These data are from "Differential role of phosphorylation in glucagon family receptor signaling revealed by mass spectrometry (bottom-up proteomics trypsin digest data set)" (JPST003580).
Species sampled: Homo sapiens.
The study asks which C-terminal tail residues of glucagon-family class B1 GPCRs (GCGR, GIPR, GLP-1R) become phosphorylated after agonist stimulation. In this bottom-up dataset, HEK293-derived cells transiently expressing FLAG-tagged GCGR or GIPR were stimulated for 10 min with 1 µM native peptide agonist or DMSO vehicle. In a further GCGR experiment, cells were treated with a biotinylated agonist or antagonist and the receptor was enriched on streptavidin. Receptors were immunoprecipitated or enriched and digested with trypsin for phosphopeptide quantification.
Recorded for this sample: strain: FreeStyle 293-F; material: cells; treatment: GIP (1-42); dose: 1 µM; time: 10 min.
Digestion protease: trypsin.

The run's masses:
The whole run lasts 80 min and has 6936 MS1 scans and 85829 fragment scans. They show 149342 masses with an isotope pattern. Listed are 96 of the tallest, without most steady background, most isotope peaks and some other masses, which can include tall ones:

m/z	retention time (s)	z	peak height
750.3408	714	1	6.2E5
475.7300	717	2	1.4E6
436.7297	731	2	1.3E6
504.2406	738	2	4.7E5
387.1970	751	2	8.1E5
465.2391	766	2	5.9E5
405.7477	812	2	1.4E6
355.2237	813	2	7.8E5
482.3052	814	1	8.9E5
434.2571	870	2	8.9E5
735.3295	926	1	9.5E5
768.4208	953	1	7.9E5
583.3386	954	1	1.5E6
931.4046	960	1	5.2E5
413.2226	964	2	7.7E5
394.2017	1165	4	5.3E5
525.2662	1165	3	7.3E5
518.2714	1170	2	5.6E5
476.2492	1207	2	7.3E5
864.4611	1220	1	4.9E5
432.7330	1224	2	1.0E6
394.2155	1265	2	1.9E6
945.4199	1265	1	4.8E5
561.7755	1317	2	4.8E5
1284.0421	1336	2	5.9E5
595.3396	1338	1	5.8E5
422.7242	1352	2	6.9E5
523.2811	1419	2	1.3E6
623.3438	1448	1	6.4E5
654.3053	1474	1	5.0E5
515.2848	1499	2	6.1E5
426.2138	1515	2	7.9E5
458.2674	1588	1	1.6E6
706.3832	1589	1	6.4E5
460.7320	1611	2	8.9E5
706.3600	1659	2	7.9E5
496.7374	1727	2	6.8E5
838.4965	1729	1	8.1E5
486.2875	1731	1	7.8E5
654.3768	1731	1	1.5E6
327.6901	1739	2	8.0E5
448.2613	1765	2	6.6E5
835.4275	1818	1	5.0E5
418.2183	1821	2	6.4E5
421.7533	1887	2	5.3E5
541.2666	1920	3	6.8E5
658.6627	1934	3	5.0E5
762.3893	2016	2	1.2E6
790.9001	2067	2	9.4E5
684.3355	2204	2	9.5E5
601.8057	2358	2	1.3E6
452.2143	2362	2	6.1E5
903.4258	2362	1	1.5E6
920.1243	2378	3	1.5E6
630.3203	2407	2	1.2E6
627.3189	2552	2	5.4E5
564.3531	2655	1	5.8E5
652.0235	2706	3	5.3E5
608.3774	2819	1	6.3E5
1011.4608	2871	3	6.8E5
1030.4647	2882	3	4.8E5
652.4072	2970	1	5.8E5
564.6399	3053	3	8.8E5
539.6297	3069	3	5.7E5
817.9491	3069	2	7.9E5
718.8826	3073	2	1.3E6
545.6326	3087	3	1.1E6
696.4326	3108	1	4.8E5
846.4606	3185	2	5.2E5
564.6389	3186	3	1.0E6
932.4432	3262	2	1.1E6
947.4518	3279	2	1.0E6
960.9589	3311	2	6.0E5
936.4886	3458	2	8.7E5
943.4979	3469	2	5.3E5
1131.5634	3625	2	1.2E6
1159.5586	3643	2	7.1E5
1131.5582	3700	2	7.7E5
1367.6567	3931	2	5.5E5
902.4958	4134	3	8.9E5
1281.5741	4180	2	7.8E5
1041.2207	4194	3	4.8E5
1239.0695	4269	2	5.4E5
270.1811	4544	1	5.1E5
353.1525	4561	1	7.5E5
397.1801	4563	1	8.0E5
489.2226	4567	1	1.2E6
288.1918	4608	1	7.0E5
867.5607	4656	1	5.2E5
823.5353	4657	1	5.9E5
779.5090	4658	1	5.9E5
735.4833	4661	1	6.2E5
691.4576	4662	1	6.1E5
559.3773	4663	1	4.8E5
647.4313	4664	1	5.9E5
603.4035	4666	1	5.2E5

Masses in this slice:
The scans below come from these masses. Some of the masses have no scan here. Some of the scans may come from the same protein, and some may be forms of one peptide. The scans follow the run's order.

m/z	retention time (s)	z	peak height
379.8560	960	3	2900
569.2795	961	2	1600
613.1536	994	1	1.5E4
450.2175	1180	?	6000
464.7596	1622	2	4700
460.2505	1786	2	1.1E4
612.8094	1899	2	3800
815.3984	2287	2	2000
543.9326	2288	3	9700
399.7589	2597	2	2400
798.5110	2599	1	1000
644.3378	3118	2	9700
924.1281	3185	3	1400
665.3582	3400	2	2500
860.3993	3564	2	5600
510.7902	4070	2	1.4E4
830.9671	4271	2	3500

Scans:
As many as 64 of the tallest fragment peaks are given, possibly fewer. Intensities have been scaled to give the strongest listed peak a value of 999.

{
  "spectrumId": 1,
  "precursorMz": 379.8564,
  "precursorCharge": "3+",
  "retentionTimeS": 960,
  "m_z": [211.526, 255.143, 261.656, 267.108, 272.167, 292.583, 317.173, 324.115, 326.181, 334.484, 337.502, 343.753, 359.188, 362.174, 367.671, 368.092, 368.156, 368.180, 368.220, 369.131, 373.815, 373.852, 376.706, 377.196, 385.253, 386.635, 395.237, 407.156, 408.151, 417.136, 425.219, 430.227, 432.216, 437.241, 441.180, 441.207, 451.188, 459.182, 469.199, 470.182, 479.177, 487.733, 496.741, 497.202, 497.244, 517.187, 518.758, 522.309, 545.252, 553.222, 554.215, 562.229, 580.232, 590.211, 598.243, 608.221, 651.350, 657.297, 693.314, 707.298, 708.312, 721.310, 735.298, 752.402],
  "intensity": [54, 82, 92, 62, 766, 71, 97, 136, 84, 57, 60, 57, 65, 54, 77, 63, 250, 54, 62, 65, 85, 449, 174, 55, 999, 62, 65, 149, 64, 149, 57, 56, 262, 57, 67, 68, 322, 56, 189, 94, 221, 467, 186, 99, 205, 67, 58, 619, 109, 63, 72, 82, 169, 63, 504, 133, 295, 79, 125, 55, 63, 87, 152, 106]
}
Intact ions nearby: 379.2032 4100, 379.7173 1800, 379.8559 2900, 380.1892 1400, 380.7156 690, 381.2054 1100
Fragment annotation: y2 (272.167); y3 (385.253); y4 (522.309); y4++ (261.656); y5 (651.350); y5++ (326.181); y6 (752.402); y6++ (376.706); y2-NH3 (255.143); y3-NH3 (368.220); y5-H2O++ (317.173); y7-H2O++ (432.216); y8-NH3++ (496.741); b3-H2O (368.156); b3-NH3 (369.131); b4-H2O (469.199); b4-NH3 (470.182); b5-H2O (598.243); b6-H2O (735.298); prec-H2O+++ (373.852); internal EH (267.108); y8-NH3++ isotope (497.244)
Putative peptide: QQETEHIPR
Match probability: 99%
From: Protein CIP2A (CIP2A, Q8TCG1)

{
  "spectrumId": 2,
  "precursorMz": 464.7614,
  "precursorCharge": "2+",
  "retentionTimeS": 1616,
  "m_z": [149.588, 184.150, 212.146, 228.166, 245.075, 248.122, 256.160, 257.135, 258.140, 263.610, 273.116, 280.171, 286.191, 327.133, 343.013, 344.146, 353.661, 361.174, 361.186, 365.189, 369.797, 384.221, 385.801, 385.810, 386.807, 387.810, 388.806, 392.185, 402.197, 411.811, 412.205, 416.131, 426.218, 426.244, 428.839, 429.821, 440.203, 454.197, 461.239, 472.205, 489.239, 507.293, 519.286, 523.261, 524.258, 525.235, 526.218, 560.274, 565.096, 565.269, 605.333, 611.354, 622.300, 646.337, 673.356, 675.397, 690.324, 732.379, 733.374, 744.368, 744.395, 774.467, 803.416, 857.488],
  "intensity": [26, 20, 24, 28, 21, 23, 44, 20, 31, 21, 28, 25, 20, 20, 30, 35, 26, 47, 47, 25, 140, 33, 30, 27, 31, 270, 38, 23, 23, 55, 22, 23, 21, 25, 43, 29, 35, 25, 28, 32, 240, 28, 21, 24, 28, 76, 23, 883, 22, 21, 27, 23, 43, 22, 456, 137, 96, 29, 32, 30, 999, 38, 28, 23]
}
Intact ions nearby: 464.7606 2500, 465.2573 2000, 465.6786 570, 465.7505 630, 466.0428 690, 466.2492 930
Fragment annotation: y3 (361.186); y4 (489.239); y5 (560.274); y6 (673.356); y7 (744.395); y8 (857.488); b3 (256.160); y2-NH3 (273.116); y4-NH3 (472.205); a3 (228.166); internal ALAQ (384.221)
Putative peptide: ALALAQADR
Match probability: 99%
From: Protein CIP2A (CIP2A, Q8TCG1)

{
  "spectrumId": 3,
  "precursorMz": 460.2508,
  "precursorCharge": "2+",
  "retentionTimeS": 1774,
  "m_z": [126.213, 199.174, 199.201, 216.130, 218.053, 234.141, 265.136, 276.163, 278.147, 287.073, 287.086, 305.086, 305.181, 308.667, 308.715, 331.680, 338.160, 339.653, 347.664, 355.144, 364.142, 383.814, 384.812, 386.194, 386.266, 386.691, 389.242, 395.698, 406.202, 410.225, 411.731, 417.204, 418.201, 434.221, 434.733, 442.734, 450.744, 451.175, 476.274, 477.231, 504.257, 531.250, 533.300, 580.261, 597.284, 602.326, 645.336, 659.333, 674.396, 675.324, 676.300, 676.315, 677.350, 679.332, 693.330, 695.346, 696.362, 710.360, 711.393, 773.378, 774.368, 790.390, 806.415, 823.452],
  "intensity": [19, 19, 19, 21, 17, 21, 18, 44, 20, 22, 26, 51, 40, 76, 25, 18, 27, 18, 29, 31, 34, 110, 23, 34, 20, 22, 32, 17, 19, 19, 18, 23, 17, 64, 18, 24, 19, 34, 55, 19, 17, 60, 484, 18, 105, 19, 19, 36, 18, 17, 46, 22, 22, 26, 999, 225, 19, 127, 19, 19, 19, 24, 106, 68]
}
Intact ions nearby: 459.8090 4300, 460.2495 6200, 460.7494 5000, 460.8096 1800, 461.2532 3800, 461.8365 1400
Fragment annotation: y2 (276.163); y3 (389.242); y4 (476.274); y5 (533.300); y6 (693.330); y7 (806.415); b5 (531.250); y6-H2O (675.324); y6-NH3 (676.315); y6-H2O++ (338.160); internal C[Carbamidomethyl]GS (305.086)
Putative peptide: LLC[Carbamidomethyl]GSLTR
Match probability: 99%
From: Gem-associated protein 4 (GEMIN4, P57678)

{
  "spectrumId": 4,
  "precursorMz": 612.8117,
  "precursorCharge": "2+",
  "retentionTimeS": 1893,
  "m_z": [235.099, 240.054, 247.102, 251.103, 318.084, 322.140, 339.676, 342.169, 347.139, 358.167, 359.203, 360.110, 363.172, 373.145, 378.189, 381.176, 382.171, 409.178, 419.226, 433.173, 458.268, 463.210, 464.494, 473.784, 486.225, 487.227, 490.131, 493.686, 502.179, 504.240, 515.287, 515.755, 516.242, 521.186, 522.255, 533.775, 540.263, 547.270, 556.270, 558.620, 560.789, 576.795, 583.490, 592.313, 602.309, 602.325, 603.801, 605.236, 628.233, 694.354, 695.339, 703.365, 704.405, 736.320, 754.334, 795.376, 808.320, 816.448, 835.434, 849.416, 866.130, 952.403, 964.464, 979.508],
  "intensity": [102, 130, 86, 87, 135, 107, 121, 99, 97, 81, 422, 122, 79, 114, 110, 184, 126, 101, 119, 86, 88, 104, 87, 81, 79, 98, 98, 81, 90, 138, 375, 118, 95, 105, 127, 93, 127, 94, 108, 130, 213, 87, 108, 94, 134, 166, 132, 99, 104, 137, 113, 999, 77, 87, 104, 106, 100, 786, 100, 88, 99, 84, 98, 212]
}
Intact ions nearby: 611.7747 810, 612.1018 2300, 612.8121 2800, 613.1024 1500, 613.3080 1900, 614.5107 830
Fragment annotation: y5 (602.325); y6 (703.365); y7 (816.448); b3 (322.140); b4 (409.178); b5 (522.255); y10-NH3++ (560.789); b5-H2O (504.240); a4 (381.176); prec-H2O++ (603.801); internal SITR (458.268)
Putative peptide: SSFSITREAQV
Match probability: 25%
From: Thyroid hormone receptor-associated protein 3 (THRAP3, Q9Y2W1), if the peptide is right

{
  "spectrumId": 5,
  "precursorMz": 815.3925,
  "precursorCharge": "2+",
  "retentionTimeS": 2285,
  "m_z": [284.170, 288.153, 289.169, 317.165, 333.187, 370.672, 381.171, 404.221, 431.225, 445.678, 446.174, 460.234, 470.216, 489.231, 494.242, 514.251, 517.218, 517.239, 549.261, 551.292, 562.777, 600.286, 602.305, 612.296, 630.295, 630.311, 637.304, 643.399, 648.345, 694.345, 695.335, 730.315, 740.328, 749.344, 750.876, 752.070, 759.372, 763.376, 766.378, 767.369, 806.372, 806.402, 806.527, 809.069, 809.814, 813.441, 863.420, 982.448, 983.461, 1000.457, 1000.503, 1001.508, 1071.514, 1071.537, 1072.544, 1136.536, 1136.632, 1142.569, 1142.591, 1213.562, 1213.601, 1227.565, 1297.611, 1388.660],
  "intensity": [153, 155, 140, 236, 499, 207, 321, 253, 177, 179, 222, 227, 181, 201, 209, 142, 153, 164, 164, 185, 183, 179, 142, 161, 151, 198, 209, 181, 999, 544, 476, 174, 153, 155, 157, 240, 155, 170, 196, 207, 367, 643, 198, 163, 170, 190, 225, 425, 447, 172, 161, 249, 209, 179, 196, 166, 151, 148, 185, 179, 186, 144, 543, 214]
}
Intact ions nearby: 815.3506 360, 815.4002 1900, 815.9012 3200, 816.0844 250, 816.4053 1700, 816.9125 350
Fragment annotation: y2 (333.187); y3 (404.221); y4 (551.292); y5 (648.345); y7 (863.420); y8 (1000.503); y9 (1071.537); y10 (1142.569); y11 (1213.601); y13++ (694.345); y14++ (750.876); b7 (630.311); b8 (767.369); b10 (982.448); b13 (1297.611); y6-NH3 (759.372); y8-NH3 (983.461); y10-H2O++ (562.777); b5-H2O (470.216); b7-H2O (612.296); b8-H2O (749.344); prec-H2O++ (806.402); internal ISS (288.153); y9 isotope (1072.544)
Putative peptide: EISSAAAHSQPFAWK
Match probability: 99%
From: Gem-associated protein 4 (GEMIN4, P57678)

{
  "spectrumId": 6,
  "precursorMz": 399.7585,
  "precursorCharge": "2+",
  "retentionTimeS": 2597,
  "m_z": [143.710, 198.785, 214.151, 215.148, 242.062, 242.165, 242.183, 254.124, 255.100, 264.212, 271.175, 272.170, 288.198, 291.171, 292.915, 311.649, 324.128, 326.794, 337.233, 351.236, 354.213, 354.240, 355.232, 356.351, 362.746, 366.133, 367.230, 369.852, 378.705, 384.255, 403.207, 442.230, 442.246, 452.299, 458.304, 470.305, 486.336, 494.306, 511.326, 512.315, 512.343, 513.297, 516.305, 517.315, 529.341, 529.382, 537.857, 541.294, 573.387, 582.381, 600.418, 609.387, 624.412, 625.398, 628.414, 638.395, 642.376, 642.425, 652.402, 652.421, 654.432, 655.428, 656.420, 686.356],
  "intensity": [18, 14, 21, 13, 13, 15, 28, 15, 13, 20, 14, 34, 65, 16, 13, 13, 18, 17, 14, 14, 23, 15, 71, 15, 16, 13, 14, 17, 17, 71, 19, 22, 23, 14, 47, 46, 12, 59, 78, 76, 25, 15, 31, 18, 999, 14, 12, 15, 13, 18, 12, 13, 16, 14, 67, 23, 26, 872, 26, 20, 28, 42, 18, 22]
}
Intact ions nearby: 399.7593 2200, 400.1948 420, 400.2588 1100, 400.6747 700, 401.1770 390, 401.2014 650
Fragment annotation: y2 (288.198); y4 (458.304); y5 (529.341); y6 (642.425); b5 (511.326); b6 (624.412); y2-NH3 (271.175); y3-NH3 (384.255); y5-NH3 (512.315); y6-NH3 (625.398); a2 (242.183); internal LAGI (355.232)
Putative peptide: [Carbamidomethyl]-VLAGILR
Match probability: 90%
From: Gem-associated protein 4 (GEMIN4, P57678) (or a close relative)

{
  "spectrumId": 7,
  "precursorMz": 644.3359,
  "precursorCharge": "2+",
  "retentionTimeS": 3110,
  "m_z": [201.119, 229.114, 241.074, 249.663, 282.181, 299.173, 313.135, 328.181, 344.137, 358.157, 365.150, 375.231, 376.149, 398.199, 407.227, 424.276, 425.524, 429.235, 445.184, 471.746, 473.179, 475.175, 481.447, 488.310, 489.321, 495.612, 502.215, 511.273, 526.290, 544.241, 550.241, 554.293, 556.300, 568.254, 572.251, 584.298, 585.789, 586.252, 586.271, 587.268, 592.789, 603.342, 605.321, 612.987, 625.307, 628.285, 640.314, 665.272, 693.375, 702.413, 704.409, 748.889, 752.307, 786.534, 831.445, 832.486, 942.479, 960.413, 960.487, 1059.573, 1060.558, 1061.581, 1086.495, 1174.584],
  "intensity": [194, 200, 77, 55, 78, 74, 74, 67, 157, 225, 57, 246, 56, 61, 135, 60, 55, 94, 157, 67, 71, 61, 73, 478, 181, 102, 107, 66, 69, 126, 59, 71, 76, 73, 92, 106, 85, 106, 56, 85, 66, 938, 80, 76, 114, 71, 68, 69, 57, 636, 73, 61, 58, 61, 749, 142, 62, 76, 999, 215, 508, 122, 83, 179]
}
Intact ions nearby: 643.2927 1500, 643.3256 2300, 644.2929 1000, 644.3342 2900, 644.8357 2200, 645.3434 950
Fragment annotation: y3 (375.231); y4 (488.310); y5 (603.342); y6 (702.413); y7 (831.445); y8 (960.487); y9 (1059.573); y10 (1174.584); b2 (229.114); b3 (328.181); b5 (586.271); y7-H2O++ (407.227); y8-H2O (942.479); y8-H2O++ (471.746); b5-H2O (568.254); a2 (201.119); internal VEE (358.157); internal DVEE (473.179)
Putative peptide: LDVEEVDLSLR
Match probability: 99%
From: Gem-associated protein 4 (GEMIN4, P57678)

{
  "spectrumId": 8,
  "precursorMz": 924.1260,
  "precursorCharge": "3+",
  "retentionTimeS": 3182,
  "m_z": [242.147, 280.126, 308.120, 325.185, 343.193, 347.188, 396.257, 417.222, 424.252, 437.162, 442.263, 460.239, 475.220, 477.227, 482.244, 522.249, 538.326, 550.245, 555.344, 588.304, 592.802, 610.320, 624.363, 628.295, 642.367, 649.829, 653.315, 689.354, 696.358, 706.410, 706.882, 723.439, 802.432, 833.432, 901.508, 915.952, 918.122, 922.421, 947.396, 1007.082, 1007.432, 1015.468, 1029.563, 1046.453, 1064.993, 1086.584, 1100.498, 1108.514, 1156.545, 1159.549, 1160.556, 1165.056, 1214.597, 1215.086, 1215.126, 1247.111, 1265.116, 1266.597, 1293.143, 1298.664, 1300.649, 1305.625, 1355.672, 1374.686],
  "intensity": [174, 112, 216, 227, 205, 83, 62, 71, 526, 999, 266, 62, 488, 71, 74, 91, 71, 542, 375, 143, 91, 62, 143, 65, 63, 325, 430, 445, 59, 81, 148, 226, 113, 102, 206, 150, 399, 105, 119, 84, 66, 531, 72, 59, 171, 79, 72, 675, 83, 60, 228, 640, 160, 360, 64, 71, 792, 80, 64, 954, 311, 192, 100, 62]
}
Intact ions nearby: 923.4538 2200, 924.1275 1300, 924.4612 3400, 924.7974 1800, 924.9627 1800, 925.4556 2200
Fragment annotation: y3 (347.188); y10++ (592.802); y11 (1298.664); y11++ (649.829); y16++ (922.421); y17++ (1015.468); y18++ (1064.993); y19++ (1108.514); y20++ (1165.056); y21++ (1214.597); y22++ (1265.116); y23++ (1300.649); b2 (242.147); b3 (343.193); b4 (442.263); b5 (555.344); b6 (642.367); y20-NH3++ (1156.545); b3-H2O (325.185); b4-H2O (424.252); b6-H2O (624.363); b7-H2O (723.439); prec-H2O+++ (918.122)
Putative peptide: [Carbamidomethyl]-LATVISVWNSDTQNPYHQQALAEK
Match probability: 30%
From: Gem-associated protein 4 (GEMIN4, P57678), if the peptide is right

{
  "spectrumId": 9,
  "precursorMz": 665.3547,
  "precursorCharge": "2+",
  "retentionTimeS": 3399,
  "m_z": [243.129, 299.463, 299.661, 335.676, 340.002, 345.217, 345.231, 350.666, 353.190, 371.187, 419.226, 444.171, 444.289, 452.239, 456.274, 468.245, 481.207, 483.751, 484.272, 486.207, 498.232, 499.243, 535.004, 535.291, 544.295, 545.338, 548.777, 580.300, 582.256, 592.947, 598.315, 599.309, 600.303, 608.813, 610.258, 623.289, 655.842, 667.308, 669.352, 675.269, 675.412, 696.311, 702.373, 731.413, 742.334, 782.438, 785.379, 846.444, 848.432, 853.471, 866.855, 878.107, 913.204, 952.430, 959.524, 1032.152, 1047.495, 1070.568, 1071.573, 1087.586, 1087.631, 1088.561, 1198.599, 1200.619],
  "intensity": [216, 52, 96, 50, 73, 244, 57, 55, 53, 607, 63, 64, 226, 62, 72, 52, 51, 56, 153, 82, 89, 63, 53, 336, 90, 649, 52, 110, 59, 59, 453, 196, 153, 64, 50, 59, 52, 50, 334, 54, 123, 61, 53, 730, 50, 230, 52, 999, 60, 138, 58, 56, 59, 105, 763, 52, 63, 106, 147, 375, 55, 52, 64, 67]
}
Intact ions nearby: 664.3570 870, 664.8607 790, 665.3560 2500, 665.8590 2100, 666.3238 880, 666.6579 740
Fragment annotation: y3 (345.217); y4 (444.289); y5 (545.338); y6 (731.413); y7 (846.444); y8 (959.524); y9 (1087.586); y9++ (544.295); y10++ (608.813); b2 (243.129); b3 (371.187); b4 (484.272); b5 (599.309); b6 (785.379); y9-NH3 (1070.568); y9-H2O++ (535.291); y10-H2O (1198.599); y10-NH3++ (600.303)
Putative peptide: LEQLDWTVGLR
Match probability: 99%
From: Gem-associated protein 4 (GEMIN4, P57678)

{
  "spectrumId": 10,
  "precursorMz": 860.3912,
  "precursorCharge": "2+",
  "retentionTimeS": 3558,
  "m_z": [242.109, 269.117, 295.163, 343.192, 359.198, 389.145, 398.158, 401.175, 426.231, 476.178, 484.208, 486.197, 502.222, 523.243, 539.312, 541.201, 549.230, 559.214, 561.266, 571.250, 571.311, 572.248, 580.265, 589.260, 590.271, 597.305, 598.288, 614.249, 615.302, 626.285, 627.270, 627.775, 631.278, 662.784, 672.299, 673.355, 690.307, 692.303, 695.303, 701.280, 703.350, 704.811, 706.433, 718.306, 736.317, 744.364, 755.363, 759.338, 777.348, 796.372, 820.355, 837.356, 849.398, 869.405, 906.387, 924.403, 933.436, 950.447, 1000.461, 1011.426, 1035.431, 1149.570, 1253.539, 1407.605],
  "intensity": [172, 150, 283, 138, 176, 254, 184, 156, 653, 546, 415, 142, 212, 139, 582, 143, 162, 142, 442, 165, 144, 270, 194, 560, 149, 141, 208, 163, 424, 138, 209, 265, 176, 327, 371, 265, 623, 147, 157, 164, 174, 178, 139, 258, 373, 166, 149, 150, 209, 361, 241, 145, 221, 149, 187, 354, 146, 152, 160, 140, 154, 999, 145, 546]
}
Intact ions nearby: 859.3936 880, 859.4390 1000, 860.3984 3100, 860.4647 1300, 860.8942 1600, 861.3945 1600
Fragment annotation: y2 (295.163); y7 (796.372); b3 (389.145); b4 (476.178); b5 (589.260); b6 (690.307); b7 (777.348); b8 (924.403); b9 (1011.426); b11 (1253.539); b5-H2O (571.250); b6-H2O (672.299); b7-H2O (759.338); b8-H2O (906.387); b13-H2O (1407.605); a5 (561.266); internal SQNA (401.175)
Putative peptide: LC[Carbamidomethyl]DSLTSFSQNATLY
Match probability: 99%
From: Gem-associated protein 4 (GEMIN4, P57678)

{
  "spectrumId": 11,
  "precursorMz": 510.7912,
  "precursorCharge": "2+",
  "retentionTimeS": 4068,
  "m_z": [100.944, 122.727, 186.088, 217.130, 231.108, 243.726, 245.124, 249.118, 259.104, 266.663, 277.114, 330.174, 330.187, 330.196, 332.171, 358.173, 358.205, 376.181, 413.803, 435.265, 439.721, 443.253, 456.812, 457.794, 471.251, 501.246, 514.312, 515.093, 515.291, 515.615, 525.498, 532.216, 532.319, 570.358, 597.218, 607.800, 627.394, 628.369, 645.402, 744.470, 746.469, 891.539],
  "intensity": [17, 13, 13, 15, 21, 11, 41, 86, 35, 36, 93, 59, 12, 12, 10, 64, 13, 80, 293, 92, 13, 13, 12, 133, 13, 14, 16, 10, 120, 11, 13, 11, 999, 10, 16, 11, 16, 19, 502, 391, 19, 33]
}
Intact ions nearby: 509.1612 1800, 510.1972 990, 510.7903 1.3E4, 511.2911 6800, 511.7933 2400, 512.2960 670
Fragment annotation: y3 (435.265); y4 (532.319); y4++ (266.663); y5 (645.402); y6 (744.470); y7 (891.539); b2 (277.114); b3 (376.181); y4-H2O (514.312); y4-NH3 (515.291); y5-NH3 (628.369); b2-H2O (259.104); b3-H2O (358.173); b4-H2O (471.251); a2 (249.118)
Putative peptide: EFVLPFLR
Match probability: 99%
From: Gem-associated protein 4 (GEMIN4, P57678)

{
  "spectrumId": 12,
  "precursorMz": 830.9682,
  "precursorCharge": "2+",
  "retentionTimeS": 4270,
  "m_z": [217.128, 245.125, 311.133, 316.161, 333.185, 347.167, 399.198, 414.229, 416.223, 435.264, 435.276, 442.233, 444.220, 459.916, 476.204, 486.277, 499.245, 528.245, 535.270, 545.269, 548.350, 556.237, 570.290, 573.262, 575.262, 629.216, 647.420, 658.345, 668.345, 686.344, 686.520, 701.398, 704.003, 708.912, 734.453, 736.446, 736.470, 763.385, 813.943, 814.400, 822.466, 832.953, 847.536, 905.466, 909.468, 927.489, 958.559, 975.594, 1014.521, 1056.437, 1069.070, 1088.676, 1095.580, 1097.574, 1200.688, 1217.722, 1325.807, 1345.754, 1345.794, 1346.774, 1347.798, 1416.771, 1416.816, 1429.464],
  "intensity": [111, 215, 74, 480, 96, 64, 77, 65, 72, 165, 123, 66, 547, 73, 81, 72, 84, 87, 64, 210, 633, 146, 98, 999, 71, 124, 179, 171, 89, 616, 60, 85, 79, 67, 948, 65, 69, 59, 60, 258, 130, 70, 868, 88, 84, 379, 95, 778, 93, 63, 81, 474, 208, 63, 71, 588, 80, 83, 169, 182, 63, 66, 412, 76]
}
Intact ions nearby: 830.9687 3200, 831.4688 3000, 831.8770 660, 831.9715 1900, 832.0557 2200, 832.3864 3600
Fragment annotation: y3 (435.276); y4 (548.350); y5 (647.420); y6 (734.453); y7 (847.536); y8 (975.594); y9 (1088.676); y10 (1217.722); y11 (1345.794); y12 (1416.816); y12++ (708.912); b2 (245.125); b3 (316.161); b4 (444.220); b5 (573.262); b6 (686.344); b7 (814.400); b8 (927.489); b9 (1014.521); y8-NH3 (958.559); y10-NH3 (1200.688); b5-NH3 (556.237); b6-H2O (668.345); b8-H2O (909.468); b10-H2O (1095.580); a5 (545.269); prec-NH3++ (822.466); internal FAQ (347.167); internal QELQ (499.245)
Putative peptide: PFAQELQLSVLFLR
Match probability: 99%
From: Gem-associated protein 4 (GEMIN4, P57678)

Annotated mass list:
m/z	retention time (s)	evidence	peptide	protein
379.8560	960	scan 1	QQETEHIPR	CIP2A
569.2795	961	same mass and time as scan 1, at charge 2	QQETEHIPR	CIP2A
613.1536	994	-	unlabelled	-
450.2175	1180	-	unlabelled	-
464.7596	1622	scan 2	ALALAQADR	CIP2A
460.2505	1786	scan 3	LLC[Carbamidomethyl]GSLTR	GEMIN4
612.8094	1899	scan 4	SSFSITREAQV (only a guess)	THRAP3, if the peptide is right
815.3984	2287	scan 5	EISSAAAHSQPFAWK	GEMIN4
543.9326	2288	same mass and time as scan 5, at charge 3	EISSAAAHSQPFAWK	GEMIN4
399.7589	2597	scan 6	[Carbamidomethyl]-VLAGILR	GEMIN4 (or a close relative)
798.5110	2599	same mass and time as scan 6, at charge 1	[Carbamidomethyl]-VLAGILR	GEMIN4 (or a close relative)
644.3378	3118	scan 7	LDVEEVDLSLR	GEMIN4
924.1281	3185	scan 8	[Carbamidomethyl]-LATVISVWNSDTQNPYHQQALAEK (only a guess)	GEMIN4, if the peptide is right
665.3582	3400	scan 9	LEQLDWTVGLR	GEMIN4
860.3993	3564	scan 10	LC[Carbamidomethyl]DSLTSFSQNATLY	GEMIN4
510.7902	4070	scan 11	EFVLPFLR	GEMIN4
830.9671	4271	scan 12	PFAQELQLSVLFLR	GEMIN4

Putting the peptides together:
- Scans 1 and 2: 2 peptides of Protein CIP2A (CIP2A, Q8TCG1). These scans cover residues 558-566 and 648-656 of its 905 residues.
- Scans 3, 5, 6, 7, 9, 10, 11 and 12: 8 peptides of Gem-associated protein 4 (GEMIN4, P57678). These scans cover residues 52-66, 348-362, 498-504, 654-672, 763-773, 904-917 and 942-949 of its 1058 residues. 1 of the peptides could also come from a close relative. Scan 8 may belong here too.